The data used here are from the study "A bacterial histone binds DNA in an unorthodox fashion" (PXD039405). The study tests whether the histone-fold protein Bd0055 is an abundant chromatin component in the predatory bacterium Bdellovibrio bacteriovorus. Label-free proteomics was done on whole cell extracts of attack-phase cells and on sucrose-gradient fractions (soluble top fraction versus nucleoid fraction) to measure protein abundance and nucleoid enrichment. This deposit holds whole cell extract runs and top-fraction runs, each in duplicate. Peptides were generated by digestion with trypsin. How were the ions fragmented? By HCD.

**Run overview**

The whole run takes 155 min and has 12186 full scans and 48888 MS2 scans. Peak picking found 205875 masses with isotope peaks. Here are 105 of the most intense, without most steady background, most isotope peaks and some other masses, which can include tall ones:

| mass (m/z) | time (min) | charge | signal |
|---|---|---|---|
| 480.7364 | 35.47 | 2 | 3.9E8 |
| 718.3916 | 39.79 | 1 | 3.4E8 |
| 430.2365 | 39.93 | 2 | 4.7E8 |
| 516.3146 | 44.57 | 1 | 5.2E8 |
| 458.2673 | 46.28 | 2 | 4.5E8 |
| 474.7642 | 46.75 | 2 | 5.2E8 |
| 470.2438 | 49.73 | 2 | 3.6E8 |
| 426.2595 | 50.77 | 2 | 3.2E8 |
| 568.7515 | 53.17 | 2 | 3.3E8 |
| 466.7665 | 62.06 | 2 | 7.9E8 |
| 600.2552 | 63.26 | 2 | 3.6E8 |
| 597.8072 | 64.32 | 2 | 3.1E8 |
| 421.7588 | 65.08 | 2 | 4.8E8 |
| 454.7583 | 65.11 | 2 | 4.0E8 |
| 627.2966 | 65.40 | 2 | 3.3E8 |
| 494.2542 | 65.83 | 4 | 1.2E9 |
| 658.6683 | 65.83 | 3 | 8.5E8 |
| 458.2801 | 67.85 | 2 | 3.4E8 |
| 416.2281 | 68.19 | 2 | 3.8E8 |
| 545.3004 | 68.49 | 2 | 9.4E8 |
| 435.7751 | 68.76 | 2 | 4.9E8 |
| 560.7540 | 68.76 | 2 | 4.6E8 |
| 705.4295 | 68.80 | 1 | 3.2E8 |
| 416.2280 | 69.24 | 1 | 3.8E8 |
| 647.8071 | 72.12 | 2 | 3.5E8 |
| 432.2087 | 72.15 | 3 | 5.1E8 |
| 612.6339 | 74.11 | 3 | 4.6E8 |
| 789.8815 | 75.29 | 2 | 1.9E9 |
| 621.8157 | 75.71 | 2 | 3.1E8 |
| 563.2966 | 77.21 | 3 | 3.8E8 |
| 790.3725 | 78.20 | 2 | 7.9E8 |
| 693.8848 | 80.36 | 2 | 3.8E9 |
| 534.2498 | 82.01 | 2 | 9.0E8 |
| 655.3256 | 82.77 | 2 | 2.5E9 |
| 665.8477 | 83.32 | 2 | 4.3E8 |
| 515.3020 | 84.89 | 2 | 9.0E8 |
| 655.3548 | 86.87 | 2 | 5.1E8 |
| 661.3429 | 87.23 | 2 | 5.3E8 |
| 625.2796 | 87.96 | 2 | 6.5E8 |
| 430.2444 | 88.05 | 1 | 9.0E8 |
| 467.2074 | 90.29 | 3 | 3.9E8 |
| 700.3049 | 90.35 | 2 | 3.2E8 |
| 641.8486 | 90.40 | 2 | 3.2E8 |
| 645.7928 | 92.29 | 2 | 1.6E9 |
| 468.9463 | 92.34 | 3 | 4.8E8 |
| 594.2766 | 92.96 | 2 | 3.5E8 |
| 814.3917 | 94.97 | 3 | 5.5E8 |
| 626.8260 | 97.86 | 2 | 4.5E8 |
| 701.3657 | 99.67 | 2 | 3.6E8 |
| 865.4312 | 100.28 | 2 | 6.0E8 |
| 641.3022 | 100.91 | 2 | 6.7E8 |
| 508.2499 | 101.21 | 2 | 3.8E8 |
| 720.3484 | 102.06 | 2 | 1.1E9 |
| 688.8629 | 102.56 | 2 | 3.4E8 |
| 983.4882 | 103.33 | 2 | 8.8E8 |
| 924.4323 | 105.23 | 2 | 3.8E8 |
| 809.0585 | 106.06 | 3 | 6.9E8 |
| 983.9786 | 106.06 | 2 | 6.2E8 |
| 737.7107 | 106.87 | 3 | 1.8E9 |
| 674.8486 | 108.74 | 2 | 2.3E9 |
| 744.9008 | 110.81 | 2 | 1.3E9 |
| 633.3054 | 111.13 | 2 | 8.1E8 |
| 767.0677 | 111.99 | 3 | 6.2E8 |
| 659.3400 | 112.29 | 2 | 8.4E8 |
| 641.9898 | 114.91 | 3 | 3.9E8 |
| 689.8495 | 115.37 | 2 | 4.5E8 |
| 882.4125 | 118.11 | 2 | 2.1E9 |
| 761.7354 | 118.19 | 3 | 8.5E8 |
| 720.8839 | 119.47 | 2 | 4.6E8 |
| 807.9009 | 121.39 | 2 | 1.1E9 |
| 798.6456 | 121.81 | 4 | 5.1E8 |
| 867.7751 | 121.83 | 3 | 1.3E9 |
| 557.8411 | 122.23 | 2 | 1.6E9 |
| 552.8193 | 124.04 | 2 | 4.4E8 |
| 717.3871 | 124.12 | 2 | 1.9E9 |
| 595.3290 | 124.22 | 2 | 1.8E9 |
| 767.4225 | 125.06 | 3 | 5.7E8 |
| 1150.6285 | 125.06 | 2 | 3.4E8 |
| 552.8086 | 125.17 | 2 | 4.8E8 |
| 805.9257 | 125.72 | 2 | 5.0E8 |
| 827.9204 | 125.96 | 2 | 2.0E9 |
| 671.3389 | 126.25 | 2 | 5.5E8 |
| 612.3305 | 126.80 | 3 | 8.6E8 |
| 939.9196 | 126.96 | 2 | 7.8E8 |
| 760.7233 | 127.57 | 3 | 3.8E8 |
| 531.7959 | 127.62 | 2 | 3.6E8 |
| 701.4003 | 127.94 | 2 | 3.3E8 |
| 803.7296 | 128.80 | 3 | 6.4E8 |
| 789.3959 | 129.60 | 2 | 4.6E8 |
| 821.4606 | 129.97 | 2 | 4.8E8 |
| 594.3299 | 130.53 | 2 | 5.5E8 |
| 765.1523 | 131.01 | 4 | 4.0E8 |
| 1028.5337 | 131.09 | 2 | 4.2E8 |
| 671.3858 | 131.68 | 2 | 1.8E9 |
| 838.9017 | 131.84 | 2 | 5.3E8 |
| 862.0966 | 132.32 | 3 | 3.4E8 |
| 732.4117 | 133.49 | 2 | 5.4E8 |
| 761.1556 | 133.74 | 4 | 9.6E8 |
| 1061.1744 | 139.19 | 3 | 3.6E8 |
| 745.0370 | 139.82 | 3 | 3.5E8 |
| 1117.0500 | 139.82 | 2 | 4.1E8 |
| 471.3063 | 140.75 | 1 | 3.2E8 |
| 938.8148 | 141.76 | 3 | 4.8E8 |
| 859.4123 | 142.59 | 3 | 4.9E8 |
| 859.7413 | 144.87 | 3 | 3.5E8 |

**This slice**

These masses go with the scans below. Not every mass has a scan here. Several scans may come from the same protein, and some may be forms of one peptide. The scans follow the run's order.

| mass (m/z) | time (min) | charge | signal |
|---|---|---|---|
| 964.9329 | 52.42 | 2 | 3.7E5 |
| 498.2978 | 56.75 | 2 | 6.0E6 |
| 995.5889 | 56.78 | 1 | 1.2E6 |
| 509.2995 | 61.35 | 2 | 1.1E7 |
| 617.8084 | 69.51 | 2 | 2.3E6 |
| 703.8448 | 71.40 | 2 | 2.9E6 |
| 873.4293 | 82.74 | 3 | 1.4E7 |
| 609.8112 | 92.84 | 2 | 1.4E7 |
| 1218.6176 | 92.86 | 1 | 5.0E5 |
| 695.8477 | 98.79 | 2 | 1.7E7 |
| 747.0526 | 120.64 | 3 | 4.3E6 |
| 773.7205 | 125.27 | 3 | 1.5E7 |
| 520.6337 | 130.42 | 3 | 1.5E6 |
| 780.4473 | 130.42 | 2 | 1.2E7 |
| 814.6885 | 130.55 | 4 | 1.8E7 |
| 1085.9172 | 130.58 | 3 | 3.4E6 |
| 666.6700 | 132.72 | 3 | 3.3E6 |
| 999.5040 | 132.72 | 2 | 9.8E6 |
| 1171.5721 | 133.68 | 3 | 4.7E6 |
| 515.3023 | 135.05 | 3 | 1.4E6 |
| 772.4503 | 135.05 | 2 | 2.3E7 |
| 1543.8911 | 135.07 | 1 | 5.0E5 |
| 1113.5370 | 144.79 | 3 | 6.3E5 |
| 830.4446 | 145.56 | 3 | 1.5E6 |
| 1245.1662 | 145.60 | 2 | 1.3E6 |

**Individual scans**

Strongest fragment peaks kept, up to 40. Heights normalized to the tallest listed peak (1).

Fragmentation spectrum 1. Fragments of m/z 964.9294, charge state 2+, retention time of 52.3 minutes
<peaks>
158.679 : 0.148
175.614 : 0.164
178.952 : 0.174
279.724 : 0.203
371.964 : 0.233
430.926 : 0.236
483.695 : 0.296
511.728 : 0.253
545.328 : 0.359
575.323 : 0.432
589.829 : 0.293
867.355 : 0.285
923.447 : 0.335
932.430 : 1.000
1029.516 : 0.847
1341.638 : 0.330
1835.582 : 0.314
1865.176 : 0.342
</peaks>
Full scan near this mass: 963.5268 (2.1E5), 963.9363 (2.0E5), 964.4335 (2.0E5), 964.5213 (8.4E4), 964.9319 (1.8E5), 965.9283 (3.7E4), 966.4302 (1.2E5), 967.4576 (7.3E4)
Peptide: none found

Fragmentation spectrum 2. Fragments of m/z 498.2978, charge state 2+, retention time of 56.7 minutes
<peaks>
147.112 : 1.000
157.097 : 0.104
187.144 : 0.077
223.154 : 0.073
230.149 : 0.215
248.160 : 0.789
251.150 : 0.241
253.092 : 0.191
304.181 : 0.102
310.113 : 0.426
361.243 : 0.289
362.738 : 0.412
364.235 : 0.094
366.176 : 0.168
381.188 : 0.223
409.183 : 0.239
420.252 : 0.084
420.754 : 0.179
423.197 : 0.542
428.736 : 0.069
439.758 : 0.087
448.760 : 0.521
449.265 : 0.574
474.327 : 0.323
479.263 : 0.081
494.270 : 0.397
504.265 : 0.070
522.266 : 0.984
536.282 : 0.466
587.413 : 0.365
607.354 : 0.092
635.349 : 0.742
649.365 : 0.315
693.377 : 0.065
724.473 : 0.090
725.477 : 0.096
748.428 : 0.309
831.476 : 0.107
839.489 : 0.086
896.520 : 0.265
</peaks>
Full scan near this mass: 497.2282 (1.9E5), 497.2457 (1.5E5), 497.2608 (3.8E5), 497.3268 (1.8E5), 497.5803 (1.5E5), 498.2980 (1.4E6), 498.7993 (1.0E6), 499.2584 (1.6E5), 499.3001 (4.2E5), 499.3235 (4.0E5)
Peptide: VGDHLILTK (very strong)
From: Selenide, water dikinase (selD, Q6MK42)
Fragment assignments: 147.112 -> y1, 522.266 -> b5, 248.160 -> y2, 635.349 -> b6, 449.265 -> y8 2+ isotope, 423.197 -> internal GDHL, 448.760 -> y8 2+, 310.113 -> internal GDH, 362.738 -> y6 2+, 494.270 -> a5, 587.413 -> y5, 474.327 -> y4, 748.428 -> b7, 361.243 -> y3, 896.520 -> y8, 251.150 -> internal HL, 409.183 -> b4, 381.188 -> a4, 230.149 -> y2-H2O, 253.092 -> internal DH, 366.176 -> internal DHL, 831.476 -> b8-H2O, 157.097 -> b2, 364.235 -> internal HLI, 607.354 -> a6, 724.473 -> y6, 439.758 -> y8-H2O 2+, 839.489 -> y7, 420.252 -> y7 2+, 479.263 -> internal DHLI, 223.154 -> internal HL-CO

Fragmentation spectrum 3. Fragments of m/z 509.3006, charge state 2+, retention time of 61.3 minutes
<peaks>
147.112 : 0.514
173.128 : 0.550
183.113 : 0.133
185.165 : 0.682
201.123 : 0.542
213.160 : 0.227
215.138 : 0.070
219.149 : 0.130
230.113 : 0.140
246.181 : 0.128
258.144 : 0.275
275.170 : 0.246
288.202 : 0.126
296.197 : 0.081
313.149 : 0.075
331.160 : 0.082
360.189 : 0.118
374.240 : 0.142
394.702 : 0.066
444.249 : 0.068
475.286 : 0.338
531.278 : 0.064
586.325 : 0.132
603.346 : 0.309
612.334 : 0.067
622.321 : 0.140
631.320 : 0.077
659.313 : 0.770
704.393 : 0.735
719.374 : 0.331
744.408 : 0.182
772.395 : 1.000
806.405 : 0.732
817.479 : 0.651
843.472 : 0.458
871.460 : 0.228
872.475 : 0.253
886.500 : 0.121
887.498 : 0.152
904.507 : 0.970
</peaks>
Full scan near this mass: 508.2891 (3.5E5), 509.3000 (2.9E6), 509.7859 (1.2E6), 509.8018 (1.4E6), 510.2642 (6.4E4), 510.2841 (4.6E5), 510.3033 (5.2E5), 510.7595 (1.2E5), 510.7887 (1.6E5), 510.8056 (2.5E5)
Peptide: ISLTQTVQK (very strong)
From: Selenide, water dikinase (selD, Q6MK42)
Fragment assignments: 904.507 -> y8, 704.393 -> y6, 817.479 -> y7, 173.128 -> a2, 201.123 -> b2, 147.112 -> y1, 475.286 -> y4, 603.346 -> y5, 258.144 -> y2-NH3, 275.170 -> y2, 374.240 -> y3, 230.113 -> internal TQ, 183.113 -> b2-H2O, 886.500 -> y8-H2O, 331.160 -> internal TQT, 296.197 -> b3-H2O, 313.149 -> internal TQT-H2O, 215.138 -> internal LT, 444.249 -> y8-NH3 2+

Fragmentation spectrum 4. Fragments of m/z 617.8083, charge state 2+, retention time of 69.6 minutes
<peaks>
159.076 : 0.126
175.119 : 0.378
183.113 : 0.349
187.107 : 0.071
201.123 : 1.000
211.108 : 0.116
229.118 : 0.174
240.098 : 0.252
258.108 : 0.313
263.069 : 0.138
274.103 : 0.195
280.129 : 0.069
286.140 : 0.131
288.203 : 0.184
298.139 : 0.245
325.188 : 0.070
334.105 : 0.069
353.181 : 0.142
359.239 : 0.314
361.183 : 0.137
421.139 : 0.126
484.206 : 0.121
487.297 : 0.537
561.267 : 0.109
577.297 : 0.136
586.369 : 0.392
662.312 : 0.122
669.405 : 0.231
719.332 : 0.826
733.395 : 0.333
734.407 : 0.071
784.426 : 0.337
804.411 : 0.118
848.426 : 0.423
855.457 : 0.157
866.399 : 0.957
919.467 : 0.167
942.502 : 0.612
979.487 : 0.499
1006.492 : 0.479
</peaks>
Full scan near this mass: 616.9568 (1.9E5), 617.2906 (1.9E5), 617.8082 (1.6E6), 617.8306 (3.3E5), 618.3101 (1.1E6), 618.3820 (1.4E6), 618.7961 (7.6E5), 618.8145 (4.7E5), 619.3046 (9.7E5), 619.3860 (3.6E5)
Peptide: EVSADM(ox)VQALR (very strong)
From: Selenide, water dikinase (selD, Q6MK42)
Fragment assignments: 201.123 -> a2, 942.502 -> y9-CH4SO, 487.297 -> y4, 1006.492 -> y9, 848.426 -> y7, 586.369 -> y5, 175.119 -> y1, 784.426 -> y7-CH4SO, 733.395 -> y6, 359.239 -> y3, 298.139 -> b3-H2O, 669.405 -> y6-CH4SO, 274.103 -> internal SAD, 288.203 -> y2, 229.118 -> b2, 919.467 -> y8, 263.069 -> internal DM(ox), 159.076 -> internal SA, 421.139 -> internal SADM(ox), 484.206 -> b5-H2O, 211.108 -> b2-H2O, 187.107 -> internal VS, 334.105 -> internal ADM(ox)

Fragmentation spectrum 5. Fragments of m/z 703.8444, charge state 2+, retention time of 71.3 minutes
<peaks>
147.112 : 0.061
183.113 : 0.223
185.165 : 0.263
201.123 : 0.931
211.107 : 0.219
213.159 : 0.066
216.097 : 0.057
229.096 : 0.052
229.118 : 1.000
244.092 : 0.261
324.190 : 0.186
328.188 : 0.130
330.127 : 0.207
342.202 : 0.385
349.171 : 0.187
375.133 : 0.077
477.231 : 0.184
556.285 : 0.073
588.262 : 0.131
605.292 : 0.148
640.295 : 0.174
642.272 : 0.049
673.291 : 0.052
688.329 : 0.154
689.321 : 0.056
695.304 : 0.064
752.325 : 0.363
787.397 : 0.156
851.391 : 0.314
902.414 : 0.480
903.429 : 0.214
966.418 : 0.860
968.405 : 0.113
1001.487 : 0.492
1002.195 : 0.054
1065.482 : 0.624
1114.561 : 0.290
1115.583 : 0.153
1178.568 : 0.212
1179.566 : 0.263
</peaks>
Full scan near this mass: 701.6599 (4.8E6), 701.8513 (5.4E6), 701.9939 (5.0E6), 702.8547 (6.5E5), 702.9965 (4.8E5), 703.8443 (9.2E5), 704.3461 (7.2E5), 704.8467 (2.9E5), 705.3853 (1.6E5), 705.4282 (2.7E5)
Peptide: EVIVDVM(ox)QGASDK (very strong)
From: Selenide, water dikinase (selD, Q6MK42)
Fragment assignments: 229.118 -> b2, 201.123 -> a2, 966.418 -> y9, 1065.482 -> y10, 1001.487 -> y10-CH4SO, 902.414 -> y9-CH4SO, 342.202 -> b3, 752.325 -> y7, 851.391 -> y8, 185.165 -> internal VI-CO, 1179.566 -> y11 isotope, 211.107 -> b2-H2O, 1178.568 -> y11, 349.171 -> y3, 324.190 -> b3-H2O, 477.231 -> y5, 787.397 -> y8-CH4SO, 688.329 -> y7-CH4SO, 605.292 -> y6, 588.262 -> y6-NH3, 328.188 -> internal IVD, 213.159 -> internal VI, 147.112 -> y1, 216.097 -> internal GAS

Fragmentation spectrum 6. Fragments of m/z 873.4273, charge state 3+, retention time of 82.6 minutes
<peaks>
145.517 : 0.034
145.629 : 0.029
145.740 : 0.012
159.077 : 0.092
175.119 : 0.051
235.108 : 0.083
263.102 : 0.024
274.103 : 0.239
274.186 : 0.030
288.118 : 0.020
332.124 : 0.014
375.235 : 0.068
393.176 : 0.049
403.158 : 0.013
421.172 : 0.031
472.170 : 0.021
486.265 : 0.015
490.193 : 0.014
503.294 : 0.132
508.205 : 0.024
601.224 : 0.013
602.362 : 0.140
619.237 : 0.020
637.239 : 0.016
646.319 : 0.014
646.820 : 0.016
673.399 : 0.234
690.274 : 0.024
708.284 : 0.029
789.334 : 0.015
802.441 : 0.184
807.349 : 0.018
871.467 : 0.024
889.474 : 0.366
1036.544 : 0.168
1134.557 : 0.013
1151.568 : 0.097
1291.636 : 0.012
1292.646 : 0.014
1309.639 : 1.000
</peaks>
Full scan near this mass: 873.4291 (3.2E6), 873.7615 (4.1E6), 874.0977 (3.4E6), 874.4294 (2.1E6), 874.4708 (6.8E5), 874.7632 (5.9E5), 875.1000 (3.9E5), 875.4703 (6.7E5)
Peptide: not identified

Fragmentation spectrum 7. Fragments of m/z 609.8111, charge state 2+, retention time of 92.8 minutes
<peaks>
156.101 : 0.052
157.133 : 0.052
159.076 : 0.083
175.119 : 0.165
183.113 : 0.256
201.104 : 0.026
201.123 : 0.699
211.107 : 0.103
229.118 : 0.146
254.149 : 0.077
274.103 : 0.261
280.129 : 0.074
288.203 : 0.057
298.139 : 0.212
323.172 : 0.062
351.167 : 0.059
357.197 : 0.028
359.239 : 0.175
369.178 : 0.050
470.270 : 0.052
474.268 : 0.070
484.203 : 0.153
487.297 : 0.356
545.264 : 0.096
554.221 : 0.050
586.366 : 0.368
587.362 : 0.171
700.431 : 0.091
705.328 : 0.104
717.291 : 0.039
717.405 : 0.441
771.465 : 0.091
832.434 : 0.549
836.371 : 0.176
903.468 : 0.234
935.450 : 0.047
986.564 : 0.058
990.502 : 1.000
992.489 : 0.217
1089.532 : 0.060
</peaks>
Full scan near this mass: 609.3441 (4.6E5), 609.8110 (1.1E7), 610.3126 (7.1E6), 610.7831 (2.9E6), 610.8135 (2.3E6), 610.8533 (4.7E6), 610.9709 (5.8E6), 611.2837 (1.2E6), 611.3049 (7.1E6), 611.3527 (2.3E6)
Compared with scan 4, the neutral mass is about 15.99 Da lighter. Recurring here: that scan's b2, y1, y2, y3, y4 and y5. Shifted by that mass: scan 4's y6 to 717.405, y7 to 832.434, y8 to 903.468, y9 to 990.502.
Peptide: EVSADMVQALR (very strong)
From: Selenide, water dikinase (selD, Q6MK42)
Fragment assignments: 990.502 -> y9, 201.123 -> a2, 832.434 -> y7, 717.405 -> y6, 586.366 -> y5, 487.297 -> y4, 274.103 -> internal SAD, 903.468 -> y8, 298.139 -> b3-H2O, 359.239 -> y3, 175.119 -> y1, 484.203 -> b5-H2O, 229.118 -> b2, 211.107 -> b2-H2O, 159.076 -> internal SA, 288.203 -> y2, 470.270 -> y4-NH3, 369.178 -> b4-H2O

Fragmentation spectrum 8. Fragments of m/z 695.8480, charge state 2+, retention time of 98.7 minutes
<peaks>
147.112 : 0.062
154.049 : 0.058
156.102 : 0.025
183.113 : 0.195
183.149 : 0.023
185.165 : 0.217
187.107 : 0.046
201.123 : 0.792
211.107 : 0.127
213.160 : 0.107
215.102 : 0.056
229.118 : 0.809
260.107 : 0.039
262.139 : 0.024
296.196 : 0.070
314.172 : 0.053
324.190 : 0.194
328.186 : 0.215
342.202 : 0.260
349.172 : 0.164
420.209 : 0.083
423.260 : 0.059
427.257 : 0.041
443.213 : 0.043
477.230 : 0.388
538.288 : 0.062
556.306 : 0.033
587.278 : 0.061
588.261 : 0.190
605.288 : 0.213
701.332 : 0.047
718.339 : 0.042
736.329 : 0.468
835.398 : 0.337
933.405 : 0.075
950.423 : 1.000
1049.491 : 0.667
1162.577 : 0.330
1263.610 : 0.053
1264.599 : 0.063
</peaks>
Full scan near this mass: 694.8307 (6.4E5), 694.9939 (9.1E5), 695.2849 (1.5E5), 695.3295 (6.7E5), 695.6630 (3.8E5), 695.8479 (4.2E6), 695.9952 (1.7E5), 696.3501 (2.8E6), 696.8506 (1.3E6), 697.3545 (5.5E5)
Relative to scan 5, the neutral mass is about 15.99 Da lighter. Recurring here: scan 5's b2, b3, y1, y3, y5 and y6. Moved by the same mass: that scan's y7 to 736.329, y8 to 835.398, y9 to 950.423, y10 to 1049.491, y11 to 1162.577.
Peptide: EVIVDVMQGASDK (very strong)
From: Selenide, water dikinase (selD, Q6MK42)
Fragment assignments: 950.423 -> y9, 229.118 -> b2, 201.123 -> a2, 1049.491 -> y10, 736.329 -> y7, 477.230 -> y5, 835.398 -> y8, 1162.577 -> y11, 342.202 -> b3, 185.165 -> internal VI-CO, 328.186 -> internal IVD, 605.288 -> y6, 324.190 -> b3-H2O, 588.261 -> y6-NH3, 349.172 -> y3, 211.107 -> b2-H2O, 213.160 -> internal VI, 420.209 -> y4, 933.405 -> y9-NH3, 147.112 -> y1, 538.288 -> b5-H2O, 587.278 -> y6-H2O, 423.260 -> b4-H2O, 215.102 -> internal VD, 314.172 -> internal VDV, 187.107 -> internal VD-CO, 427.257 -> internal VIVD, 260.107 -> internal MQ, 262.139 -> y2

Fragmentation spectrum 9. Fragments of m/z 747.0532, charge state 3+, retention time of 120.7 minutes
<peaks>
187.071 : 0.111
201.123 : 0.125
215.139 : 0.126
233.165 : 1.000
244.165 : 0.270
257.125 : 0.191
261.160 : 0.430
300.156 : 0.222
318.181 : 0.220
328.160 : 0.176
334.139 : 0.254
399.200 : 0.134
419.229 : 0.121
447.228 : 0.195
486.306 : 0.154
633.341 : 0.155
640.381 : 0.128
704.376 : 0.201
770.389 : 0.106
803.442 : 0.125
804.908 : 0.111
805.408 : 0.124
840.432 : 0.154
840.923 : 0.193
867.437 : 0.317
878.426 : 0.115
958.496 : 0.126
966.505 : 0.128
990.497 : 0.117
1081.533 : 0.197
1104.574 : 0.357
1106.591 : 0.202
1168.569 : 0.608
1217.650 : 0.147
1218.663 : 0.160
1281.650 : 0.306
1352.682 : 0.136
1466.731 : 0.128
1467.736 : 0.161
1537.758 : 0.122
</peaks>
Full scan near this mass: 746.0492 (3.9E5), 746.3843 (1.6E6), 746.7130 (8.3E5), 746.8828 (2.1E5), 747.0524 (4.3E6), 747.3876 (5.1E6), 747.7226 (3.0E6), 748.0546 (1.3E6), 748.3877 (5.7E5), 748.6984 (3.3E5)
Peptide: LFGEIAAANALSDVYAM(ox)GGKPK (very strong)
From: Selenide, water dikinase (selD, Q6MK42)
Fragment assignments: 233.165 -> a2, 1168.569 -> y11, 261.160 -> b2, 1104.574 -> y11-CH4SO, 867.437 -> y8, 1281.650 -> y12, 244.165 -> y2, 334.139 -> internal FGE, 300.156 -> internal GEI, 318.181 -> b3, 704.376 -> y7, 1081.533 -> y10, 447.228 -> b4, 257.125 -> internal AAN, 328.160 -> internal AAAN, 1467.736 -> y14 isotope, 1218.663 -> y12-CH4SO isotope, 633.341 -> y6, 486.306 -> y5, 840.432 -> y17 2+, 1217.650 -> y12-CH4SO, 1352.682 -> y13, 966.505 -> y9, 640.381 -> y7-CH4SO, 1466.731 -> y14, 958.496 -> b10, 201.123 -> internal LS, 803.442 -> y8-CH4SO, 805.408 -> y16 2+ isotope, 1537.758 -> y15, 419.229 -> a4, 187.071 -> internal GE, 804.908 -> y16 2+

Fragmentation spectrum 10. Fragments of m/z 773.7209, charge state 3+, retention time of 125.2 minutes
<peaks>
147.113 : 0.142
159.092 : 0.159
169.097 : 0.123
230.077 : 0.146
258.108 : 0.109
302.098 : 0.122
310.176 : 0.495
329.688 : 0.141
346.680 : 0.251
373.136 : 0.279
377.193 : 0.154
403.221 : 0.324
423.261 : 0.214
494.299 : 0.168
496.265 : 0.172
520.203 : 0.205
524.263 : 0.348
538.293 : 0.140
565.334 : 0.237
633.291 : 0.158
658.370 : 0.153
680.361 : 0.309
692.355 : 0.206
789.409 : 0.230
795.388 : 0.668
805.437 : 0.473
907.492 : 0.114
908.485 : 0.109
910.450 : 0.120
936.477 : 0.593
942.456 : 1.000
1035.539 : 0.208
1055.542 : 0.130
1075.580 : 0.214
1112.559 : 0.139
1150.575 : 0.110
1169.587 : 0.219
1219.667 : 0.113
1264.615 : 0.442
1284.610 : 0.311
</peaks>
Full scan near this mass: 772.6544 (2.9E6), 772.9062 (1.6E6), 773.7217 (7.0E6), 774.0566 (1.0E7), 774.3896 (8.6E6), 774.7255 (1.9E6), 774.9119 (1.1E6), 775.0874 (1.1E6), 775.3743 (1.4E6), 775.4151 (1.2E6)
Peptide: FPAAHPALMVDGGLFDDAAIYK (very strong)
From: Selenide, water dikinase (selD, Q6MK42)
Fragment assignments: 942.456 -> y8, 795.388 -> y7, 936.477 -> b9, 310.176 -> y2, 805.437 -> b8, 1264.615 -> b13, 524.263 -> b5, 403.221 -> b8 2+, 1284.610 -> y12, 680.361 -> y6, 373.136 -> internal DDAA, 346.680 -> b7 2+, 565.334 -> y5, 1169.587 -> y11, 423.261 -> y3, 1035.539 -> b10, 692.355 -> b7, 496.265 -> a5, 494.299 -> y4, 377.193 -> internal PAAH, 230.077 -> internal DGG, 147.113 -> y1, 1112.559 -> y10, 1055.542 -> y9, 169.097 -> internal PA, 302.098 -> internal DDA, 1150.575 -> b11, 258.108 -> internal DAA, 908.485 -> a9

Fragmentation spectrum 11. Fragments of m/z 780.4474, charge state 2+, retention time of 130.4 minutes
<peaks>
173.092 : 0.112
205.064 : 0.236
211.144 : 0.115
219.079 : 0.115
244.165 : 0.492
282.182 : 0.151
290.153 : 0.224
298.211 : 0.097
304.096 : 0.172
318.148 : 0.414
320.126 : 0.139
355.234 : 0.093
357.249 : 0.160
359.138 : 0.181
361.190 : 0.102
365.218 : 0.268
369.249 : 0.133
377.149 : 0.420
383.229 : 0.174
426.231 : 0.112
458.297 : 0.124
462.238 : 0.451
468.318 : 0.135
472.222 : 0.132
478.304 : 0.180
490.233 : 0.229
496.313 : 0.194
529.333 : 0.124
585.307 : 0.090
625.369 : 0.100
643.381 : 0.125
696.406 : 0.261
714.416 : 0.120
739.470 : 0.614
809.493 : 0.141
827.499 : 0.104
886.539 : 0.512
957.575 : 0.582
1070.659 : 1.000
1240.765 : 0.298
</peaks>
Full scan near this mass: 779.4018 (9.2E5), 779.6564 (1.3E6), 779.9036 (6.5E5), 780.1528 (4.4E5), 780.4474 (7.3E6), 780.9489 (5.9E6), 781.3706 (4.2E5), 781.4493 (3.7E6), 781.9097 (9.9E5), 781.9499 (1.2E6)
Peptide: TAM(ox)GILAFPLATLPK (very strong)
From: Selenide, water dikinase (selD, Q6MK42)
Fragment assignments: 1070.659 -> y10, 739.470 -> y7, 957.575 -> y9, 886.539 -> y8, 244.165 -> y2, 462.238 -> a5, 377.149 -> b4, 318.148 -> internal M(ox)GI, 1240.765 -> y12, 205.064 -> internal M(ox)G, 490.233 -> b5, 496.313 -> internal PLATL, 359.138 -> b4-H2O, 383.229 -> internal PLAT, 357.249 -> y3, 282.182 -> internal PLA, 320.126 -> b3, 472.222 -> b5-H2O, 458.297 -> y4, 529.333 -> y5, 211.144 -> internal PL, 219.079 -> internal AM(ox), 173.092 -> b2, 426.231 -> b5-CH4SO, 298.211 -> internal ILA, 355.234 -> internal GILA, 585.307 -> b6-H2O

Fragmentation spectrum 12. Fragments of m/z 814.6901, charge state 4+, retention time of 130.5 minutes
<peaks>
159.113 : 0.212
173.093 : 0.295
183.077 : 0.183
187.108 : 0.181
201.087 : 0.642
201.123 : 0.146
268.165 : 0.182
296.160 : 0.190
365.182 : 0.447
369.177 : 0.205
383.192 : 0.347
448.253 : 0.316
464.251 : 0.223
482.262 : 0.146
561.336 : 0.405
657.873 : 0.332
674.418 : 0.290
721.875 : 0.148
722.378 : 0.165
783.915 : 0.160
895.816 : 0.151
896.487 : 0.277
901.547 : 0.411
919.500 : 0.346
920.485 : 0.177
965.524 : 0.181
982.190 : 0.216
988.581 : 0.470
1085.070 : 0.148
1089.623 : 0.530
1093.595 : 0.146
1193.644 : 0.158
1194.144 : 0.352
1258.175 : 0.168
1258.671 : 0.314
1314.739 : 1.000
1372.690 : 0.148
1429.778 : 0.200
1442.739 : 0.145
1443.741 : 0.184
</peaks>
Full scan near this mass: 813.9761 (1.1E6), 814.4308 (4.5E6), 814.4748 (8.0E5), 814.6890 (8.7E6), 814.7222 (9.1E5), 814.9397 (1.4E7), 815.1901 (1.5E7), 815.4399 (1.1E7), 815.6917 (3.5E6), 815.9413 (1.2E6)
Peptide: EAISVAGLESLQQHLLHDPQTSGGLLLSVSR (very strong)
From: Selenide, water dikinase (selD, Q6MK42)
Fragment assignments: 1314.739 -> y13, 201.087 -> b2, 1089.623 -> y11, 988.581 -> y10, 901.547 -> y9, 561.336 -> y5, 1194.144 -> y22 2+ isotope, 383.192 -> b4-H2O, 919.500 -> y26 3+, 657.873 -> y13 2+, 448.253 -> y4, 1258.671 -> y23 2+ isotope, 173.093 -> a2, 674.418 -> y6, 159.113 -> internal SV-CO, 1429.778 -> y14, 296.160 -> b3-H2O, 183.077 -> b2-H2O, 965.524 -> y18 2+, 187.108 -> internal SV, 1258.175 -> y23 2+, 783.915 -> y15 2+, 1193.644 -> y22 2+, 895.816 -> y25 3+, 1085.070 -> y20-NH3 2+, 201.123 -> internal IS, 482.262 -> b5-H2O, 1093.595 -> y20 2+

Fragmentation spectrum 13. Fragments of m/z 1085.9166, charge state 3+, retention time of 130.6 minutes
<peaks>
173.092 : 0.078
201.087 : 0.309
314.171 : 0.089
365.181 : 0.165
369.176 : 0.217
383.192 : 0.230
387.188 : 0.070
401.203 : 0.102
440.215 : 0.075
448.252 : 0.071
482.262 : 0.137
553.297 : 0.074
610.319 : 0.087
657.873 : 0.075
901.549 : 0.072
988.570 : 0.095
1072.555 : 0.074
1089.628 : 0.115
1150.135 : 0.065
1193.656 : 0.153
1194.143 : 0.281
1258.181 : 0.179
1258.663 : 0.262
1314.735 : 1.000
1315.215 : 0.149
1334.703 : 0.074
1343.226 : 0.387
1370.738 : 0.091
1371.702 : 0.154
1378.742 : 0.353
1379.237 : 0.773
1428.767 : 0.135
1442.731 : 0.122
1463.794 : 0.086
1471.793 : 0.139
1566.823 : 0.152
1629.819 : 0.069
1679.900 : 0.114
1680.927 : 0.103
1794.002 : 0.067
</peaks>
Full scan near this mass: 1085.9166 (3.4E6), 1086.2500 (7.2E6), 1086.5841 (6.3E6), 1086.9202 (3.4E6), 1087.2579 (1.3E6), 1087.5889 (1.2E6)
Same neutral mass as scan 12, at another charge and at about the same time. Shared peaks include that scan's y4, y9, y10, y11, y13, y13 2+, y22 2+ and y23 2+.
Peptide: EAISVAGLESLQQHLLHDPQTSGGLLLSVSR (very strong)
From: Selenide, water dikinase (selD, Q6MK42)
Fragment assignments: 1314.735 -> y13, 1379.237 -> y26 2+ isotope, 1343.226 -> y25 2+, 1378.742 -> y26 2+, 201.087 -> b2, 383.192 -> b4-H2O, 1258.181 -> y23 2+, 1193.656 -> y22 2+, 1566.823 -> y15, 1471.793 -> y28 2+, 482.262 -> b5-H2O, 1089.628 -> y11, 1679.900 -> y16, 401.203 -> b4, 988.570 -> y10, 314.171 -> b3, 610.319 -> b7-H2O, 173.092 -> a2, 657.873 -> y13 2+, 553.297 -> b6-H2O, 1334.703 -> y25-NH3 2+, 901.549 -> y9, 448.252 -> y4, 387.188 -> internal GLES, 1150.135 -> y21 2+

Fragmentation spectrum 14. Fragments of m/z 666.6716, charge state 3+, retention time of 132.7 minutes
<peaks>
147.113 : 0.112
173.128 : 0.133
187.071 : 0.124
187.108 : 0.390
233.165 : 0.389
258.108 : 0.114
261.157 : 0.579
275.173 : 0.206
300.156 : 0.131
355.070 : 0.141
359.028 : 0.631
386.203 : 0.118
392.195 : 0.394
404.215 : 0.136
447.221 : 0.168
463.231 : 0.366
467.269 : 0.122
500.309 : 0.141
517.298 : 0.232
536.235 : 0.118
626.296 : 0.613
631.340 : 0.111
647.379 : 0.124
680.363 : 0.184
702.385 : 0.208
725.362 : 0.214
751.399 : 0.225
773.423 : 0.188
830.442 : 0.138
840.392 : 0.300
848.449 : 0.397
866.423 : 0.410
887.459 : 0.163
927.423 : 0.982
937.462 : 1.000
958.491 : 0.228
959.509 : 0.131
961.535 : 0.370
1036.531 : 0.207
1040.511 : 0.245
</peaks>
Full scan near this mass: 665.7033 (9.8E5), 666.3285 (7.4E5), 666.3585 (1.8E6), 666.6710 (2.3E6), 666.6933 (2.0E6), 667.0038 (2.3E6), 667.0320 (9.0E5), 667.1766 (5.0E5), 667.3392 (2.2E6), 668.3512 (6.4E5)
Relative to scan 9, the neutral mass is about 241.14 Da lighter. Recurring here: that scan's b2, b4 and b10. Moved by the same mass: that scan's y6 to 392.195 (y4 here), y7 to 463.231 (y5 here), y8 to 626.296 (y6 here), y9 to 725.362 (y7 here), y10 to 840.392 (y8 here).
Peptide: LFGEIAAANALSDVYAMGGK (very strong)
From: Selenide, water dikinase (selD, Q6MK42)
Fragment assignments: 927.423 -> y9, 626.296 -> y6, 261.157 -> b2, 392.195 -> y4, 187.108 -> y2-NH3, 233.165 -> a2, 463.231 -> y5, 840.392 -> y8, 1040.511 -> y10, 958.491 -> b10, 725.362 -> y7, 702.385 -> b7, 773.423 -> b8, 447.221 -> b4, 887.459 -> b9, 300.156 -> internal GEI, 187.071 -> internal GE, 386.203 -> internal NALS, 147.113 -> y1, 631.340 -> b6

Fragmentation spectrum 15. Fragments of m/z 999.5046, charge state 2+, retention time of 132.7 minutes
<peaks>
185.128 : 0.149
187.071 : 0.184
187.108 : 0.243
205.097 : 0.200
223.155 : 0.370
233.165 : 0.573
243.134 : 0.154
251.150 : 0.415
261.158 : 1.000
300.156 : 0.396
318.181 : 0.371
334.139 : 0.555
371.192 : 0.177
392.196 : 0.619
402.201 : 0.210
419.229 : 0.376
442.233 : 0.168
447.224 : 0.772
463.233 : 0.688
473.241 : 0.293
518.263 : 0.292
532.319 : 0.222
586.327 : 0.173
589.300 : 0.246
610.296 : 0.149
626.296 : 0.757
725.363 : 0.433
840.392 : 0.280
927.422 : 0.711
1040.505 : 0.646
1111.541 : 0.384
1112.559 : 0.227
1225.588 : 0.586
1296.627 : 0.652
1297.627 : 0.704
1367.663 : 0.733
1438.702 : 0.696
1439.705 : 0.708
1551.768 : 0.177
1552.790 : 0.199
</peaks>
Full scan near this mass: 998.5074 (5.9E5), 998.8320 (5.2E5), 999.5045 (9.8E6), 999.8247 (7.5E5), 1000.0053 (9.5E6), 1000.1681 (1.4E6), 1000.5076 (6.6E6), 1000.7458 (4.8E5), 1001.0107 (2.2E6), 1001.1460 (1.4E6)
Same neutral mass as scan 14, at another charge and at about the same time. Shared peaks include scan 14's b4, y4, y5, y6, y7, y8, y9 and y10.
Peptide: LFGEIAAANALSDVYAMGGK (very strong)
From: Selenide, water dikinase (selD, Q6MK42)
Fragment assignments: 261.158 -> b2, 447.224 -> b4, 626.296 -> y6, 1367.663 -> y14, 927.422 -> y9, 1439.705 -> y15 isotope, 1297.627 -> y13 isotope, 1438.702 -> y15, 463.233 -> y5, 1296.627 -> y13, 1040.505 -> y10, 392.196 -> y4, 1225.588 -> y12, 233.165 -> a2, 334.139 -> internal FGE, 725.363 -> y7, 300.156 -> internal GEI, 1111.541 -> y11, 419.229 -> a4, 318.181 -> b3, 840.392 -> y8, 187.108 -> y2-NH3, 205.097 -> internal FG, 187.071 -> internal GE, 371.192 -> internal GEIA, 243.134 -> internal EI, 185.128 -> internal IA

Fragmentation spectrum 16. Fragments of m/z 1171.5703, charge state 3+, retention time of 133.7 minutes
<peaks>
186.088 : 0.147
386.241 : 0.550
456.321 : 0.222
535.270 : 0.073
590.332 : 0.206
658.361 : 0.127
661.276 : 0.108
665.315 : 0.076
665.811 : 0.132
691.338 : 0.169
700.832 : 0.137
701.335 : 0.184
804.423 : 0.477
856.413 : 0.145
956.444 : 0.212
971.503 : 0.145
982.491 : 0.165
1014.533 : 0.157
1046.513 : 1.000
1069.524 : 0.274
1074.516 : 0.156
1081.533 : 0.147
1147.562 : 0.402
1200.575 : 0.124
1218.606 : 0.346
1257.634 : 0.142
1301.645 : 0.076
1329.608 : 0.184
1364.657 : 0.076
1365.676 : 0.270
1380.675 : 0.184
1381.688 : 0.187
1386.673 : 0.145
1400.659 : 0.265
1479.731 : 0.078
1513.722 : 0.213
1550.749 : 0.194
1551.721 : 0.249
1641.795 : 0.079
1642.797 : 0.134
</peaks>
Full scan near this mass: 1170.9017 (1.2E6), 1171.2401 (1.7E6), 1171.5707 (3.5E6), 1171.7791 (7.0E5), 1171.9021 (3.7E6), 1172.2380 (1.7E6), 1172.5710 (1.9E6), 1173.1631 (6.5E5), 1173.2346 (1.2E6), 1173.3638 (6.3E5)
Peptide: RQEVQEADIMEALQSMATVNNAVDYM(ox)TPVLK with an M+2 precursor (strong)
From: Selenide, water dikinase (selD, Q6MK42)
Fragment assignments: 1147.562 -> y21-NH3 2+, 1069.524 -> b9, 1400.659 -> b12, 456.321 -> y4, 1513.722 -> b13, 956.444 -> b8, 1381.688 -> y12 isotope, 1329.608 -> b11, 701.335 -> b12 2+ isotope, 1380.675 -> y12, 982.491 -> y8, 856.413 -> b15-NH3 2+, 700.832 -> b12 2+, 1642.797 -> b14 isotope, 665.811 -> b11 2+ isotope, 1200.575 -> b10, 1641.795 -> b14, 1479.731 -> y13, 665.315 -> b11 2+, 535.270 -> b9 2+

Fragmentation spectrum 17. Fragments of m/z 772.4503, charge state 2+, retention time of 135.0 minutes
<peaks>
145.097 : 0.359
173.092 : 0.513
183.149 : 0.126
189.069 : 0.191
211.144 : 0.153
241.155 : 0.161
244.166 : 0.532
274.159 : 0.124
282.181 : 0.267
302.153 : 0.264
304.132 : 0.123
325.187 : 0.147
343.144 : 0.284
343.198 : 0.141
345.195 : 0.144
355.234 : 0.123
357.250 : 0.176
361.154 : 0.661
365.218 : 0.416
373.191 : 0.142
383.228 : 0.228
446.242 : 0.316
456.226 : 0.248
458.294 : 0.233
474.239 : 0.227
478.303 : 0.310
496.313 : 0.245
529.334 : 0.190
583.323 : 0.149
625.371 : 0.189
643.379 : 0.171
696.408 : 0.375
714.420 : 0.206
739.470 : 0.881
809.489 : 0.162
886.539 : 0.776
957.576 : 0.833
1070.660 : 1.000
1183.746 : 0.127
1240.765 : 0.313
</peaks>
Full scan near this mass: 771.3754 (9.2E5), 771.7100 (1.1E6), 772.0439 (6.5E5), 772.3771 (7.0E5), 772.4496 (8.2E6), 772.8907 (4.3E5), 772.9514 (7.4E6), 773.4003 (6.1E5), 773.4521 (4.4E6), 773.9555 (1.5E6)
Against scan 11, this peptide measures about 15.99 Da lighter. Shared peaks include scan 11's y3, y4, y5, y7, y8, y9, y10 and y12. Moved by the same mass: that scan's b3 to 304.132, b4 to 361.154, b5 to 474.239.
Peptide: TAMGILAFPLATLPK (very strong)
From: Selenide, water dikinase (selD, Q6MK42)
Fragment assignments: 1070.660 -> y10, 739.470 -> y7, 957.576 -> y9, 886.539 -> y8, 361.154 -> b4, 244.166 -> y2, 173.092 -> b2, 145.097 -> a2, 446.242 -> a5, 1240.765 -> y12, 343.144 -> b4-H2O, 282.181 -> internal PLA, 302.153 -> internal MGI, 456.226 -> b5-H2O, 496.313 -> internal PLATL, 458.294 -> y4, 383.228 -> internal PLAT, 474.239 -> b5, 189.069 -> internal MG, 529.334 -> y5, 357.250 -> y3, 211.144 -> internal PL, 373.191 -> internal AMGI, 1183.746 -> y11, 183.149 -> internal PL-CO, 355.234 -> internal GILA, 304.132 -> b3

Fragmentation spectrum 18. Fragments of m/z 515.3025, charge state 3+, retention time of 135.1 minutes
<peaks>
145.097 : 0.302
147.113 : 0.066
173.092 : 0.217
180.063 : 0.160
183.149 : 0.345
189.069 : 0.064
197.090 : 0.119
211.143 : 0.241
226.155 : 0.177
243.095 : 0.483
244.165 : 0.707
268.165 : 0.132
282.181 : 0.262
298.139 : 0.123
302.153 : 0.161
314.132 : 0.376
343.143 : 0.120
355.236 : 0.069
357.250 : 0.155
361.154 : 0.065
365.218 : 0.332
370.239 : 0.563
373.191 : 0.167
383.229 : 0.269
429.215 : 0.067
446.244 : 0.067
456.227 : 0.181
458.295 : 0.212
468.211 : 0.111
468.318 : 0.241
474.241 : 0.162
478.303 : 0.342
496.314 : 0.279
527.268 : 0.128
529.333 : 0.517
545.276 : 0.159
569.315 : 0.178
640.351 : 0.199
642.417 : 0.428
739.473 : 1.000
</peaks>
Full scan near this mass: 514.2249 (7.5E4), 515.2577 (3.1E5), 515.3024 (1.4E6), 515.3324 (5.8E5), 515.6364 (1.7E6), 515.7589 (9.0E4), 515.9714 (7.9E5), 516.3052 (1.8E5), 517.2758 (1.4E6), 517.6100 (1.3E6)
The same neutral mass as scan 17, at another charge and at about the same time. Shared peaks include that scan's b2, b4, b5, y2, y3, y4, y5 and y7.
Peptide: TAMGILAFPLATLPK (very strong)
From: Selenide, water dikinase (selD, Q6MK42)
Fragment assignments: 739.473 -> y7, 244.165 -> y2, 370.239 -> y7 2+, 529.333 -> y5, 642.417 -> y6, 183.149 -> internal PL-CO, 145.097 -> a2, 496.314 -> internal PLATL, 383.229 -> internal PLAT, 282.181 -> internal PLA, 211.143 -> internal PL, 173.092 -> b2, 458.295 -> y4, 640.351 -> b7-H2O, 456.227 -> b5-H2O, 569.315 -> b6-H2O, 226.155 -> y2-H2O, 373.191 -> internal AMGI, 474.241 -> b5, 302.153 -> internal MGI, 357.250 -> y3, 343.143 -> b4-H2O, 355.236 -> internal GILA, 446.244 -> a5, 147.113 -> y1, 361.154 -> b4, 189.069 -> internal MG

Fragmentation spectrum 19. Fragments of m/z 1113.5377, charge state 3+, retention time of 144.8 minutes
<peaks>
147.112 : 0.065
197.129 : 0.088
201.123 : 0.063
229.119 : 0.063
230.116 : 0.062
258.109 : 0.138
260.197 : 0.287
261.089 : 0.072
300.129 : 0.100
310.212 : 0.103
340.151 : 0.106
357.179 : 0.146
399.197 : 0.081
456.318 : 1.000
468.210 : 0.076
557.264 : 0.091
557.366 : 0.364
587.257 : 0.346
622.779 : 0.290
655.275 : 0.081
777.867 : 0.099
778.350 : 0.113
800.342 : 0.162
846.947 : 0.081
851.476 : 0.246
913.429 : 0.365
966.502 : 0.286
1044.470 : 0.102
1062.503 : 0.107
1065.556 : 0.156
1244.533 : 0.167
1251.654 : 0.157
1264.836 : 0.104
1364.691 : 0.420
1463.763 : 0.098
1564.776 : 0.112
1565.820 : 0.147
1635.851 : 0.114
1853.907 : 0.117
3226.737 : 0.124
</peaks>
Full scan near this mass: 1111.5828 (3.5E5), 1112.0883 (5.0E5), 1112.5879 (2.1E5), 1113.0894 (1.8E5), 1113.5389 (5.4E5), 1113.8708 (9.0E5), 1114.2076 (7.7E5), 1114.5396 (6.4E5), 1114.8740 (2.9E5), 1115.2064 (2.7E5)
Peptide: QEVQEADIMEALQSMATVNNAVDYMTPVLK (very strong)
From: Selenide, water dikinase (selD, Q6MK42)
Fragment assignments: 456.318 -> y4, 1364.691 -> y12, 913.429 -> b8, 557.366 -> y5, 260.197 -> y2, 966.502 -> y8, 851.476 -> y7, 1244.533 -> b11, 800.342 -> b7, 1065.556 -> y9, 357.179 -> b3, 258.109 -> b2, 1853.907 -> y17, 1635.851 -> y15, 1564.776 -> y14, 340.151 -> b3-NH3, 310.212 -> internal PVL, 1044.470 -> b9, 300.129 -> internal NNA, 1463.763 -> y13, 197.129 -> internal PV, 399.197 -> internal VNNA, 468.210 -> b4-NH3, 261.089 -> internal ME, 147.112 -> y1, 201.123 -> internal TV, 229.119 -> internal EV, 230.116 -> a2

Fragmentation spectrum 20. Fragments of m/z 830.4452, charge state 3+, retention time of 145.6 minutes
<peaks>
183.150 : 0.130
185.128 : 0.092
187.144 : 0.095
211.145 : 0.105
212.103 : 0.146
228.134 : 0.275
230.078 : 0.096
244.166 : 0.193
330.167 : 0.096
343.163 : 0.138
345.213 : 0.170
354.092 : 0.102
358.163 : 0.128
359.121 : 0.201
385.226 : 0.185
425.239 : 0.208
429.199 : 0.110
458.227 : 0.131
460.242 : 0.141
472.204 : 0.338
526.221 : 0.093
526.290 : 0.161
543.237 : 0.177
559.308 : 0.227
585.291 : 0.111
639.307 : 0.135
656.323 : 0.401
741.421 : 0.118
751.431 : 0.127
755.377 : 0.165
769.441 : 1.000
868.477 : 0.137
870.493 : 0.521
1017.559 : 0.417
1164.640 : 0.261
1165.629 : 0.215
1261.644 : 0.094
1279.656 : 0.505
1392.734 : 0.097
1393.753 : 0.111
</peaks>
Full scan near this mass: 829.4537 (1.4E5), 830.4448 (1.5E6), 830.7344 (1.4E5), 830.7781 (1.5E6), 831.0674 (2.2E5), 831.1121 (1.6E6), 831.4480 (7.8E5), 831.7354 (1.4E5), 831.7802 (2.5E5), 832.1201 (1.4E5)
Peptide: INDEIALVQTLDFFTPIVDTPK (very strong)
From: Selenide, water dikinase (selD, Q6MK42)
Fragment assignments: 769.441 -> y7, 870.493 -> y8, 1279.656 -> y11, 1017.559 -> y9, 656.323 -> b6, 472.204 -> b4, 228.134 -> b2, 1164.640 -> y10, 559.308 -> y5, 425.239 -> internal PIVD, 359.121 -> internal NDE, 244.166 -> y2, 385.226 -> y7 2+, 345.213 -> y3, 526.290 -> internal PIVDT, 460.242 -> y4, 343.163 -> b3, 868.477 -> b8, 458.227 -> internal QTLD, 183.150 -> internal PI-CO, 358.163 -> internal DEI, 751.431 -> y7-H2O, 585.291 -> b5, 429.199 -> internal DEIA, 211.145 -> internal PI, 1392.734 -> y12, 330.167 -> internal TLD, 230.078 -> internal ND, 1261.644 -> y11-H2O, 185.128 -> internal IA

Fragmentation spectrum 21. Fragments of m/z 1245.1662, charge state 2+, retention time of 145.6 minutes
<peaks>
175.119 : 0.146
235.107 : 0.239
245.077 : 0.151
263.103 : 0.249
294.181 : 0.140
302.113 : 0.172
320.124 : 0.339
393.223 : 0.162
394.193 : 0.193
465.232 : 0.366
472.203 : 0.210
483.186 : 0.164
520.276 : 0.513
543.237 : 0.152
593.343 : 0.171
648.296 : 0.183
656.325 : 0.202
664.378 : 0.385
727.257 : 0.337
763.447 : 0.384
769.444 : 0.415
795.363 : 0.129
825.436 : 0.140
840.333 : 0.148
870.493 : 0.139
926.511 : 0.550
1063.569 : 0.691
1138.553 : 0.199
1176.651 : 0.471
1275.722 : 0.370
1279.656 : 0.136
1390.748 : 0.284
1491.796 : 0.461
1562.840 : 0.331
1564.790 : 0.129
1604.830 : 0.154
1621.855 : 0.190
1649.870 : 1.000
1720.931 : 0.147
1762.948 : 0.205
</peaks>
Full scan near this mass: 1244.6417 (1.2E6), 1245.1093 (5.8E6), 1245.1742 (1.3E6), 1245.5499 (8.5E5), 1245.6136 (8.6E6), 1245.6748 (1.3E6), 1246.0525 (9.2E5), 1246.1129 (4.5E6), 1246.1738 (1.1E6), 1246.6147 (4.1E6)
The same neutral mass as scan 20, at another charge and at about the same time. Shared peaks include scan 20's b4, b6, y7, y8 and y11.
Peptide: INDEIALVQTLDFFTPIVDTPK (strong)
From: Selenide, water dikinase (selD, Q6MK42)
Fragment assignments: 769.444 -> y7, 472.203 -> b4, 656.325 -> b6, 1621.855 -> y14, 1604.830 -> y14-NH3, 870.493 -> y8, 1279.656 -> y11
Likely also present: DFGYDEISATDVLHYVASIFAR [z=2] - 175.119 -> y1, 263.103 -> b2, 320.124 -> b3, 393.223 -> y3, 483.186 -> b4, 593.343 -> y5, 664.378 -> y6, 727.257 -> b6, 763.447 -> y7, 926.511 -> y8, 1063.569 -> y9, 1176.651 -> y10, 1275.722 -> y11, 1390.748 -> y12, 1491.796 -> y13, 1562.840 -> y14, 1649.870 -> y15, 1762.948 -> y16

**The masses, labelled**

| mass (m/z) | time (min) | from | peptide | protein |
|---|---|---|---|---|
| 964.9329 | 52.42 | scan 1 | unknown | - |
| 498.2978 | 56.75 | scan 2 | VGDHLILTK | selD |
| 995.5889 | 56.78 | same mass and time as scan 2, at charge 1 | VGDHLILTK | selD |
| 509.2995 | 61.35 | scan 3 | ISLTQTVQK | selD |
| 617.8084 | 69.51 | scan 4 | EVSADM(ox)VQALR | selD |
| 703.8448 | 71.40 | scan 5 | EVIVDVM(ox)QGASDK | selD |
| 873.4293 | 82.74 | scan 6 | unknown | - |
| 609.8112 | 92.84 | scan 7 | EVSADMVQALR | selD |
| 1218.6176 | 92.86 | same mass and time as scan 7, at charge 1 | EVSADMVQALR | selD |
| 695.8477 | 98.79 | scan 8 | EVIVDVMQGASDK | selD |
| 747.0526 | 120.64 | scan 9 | LFGEIAAANALSDVYAM(ox)GGKPK | selD |
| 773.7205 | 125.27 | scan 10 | FPAAHPALMVDGGLFDDAAIYK | selD |
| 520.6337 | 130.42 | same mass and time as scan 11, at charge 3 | TAM(ox)GILAFPLATLPK | selD |
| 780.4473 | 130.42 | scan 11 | TAM(ox)GILAFPLATLPK | selD |
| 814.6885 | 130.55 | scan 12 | EAISVAGLESLQQHLLHDPQTSGGLLLSVSR | selD |
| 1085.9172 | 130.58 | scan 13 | EAISVAGLESLQQHLLHDPQTSGGLLLSVSR | selD |
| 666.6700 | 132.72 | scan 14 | LFGEIAAANALSDVYAMGGK | selD |
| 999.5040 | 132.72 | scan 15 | LFGEIAAANALSDVYAMGGK | selD |
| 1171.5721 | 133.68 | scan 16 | RQEVQEADIMEALQSMATVNNAVDYM(ox)TPVLK with an M+2 precursor | selD |
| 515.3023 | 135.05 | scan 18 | TAMGILAFPLATLPK | selD |
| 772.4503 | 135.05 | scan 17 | TAMGILAFPLATLPK | selD |
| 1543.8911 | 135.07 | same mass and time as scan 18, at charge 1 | TAMGILAFPLATLPK | selD |
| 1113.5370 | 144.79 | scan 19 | QEVQEADIMEALQSMATVNNAVDYMTPVLK | selD |
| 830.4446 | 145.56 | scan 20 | INDEIALVQTLDFFTPIVDTPK | selD |
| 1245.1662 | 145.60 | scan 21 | INDEIALVQTLDFFTPIVDTPK | selD |

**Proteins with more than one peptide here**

- Scans 2, 3, 4, 5, 7, 8, 9, 10, 11, 12, 13, 14, 15, 16, 17, 18, 19, 20 and 21: 12 peptides of Selenide, water dikinase (selD, Q6MK42). These scans cover residues 6-14, 35-128, 170-178, 191-221 and 285-326 of its 350 residues.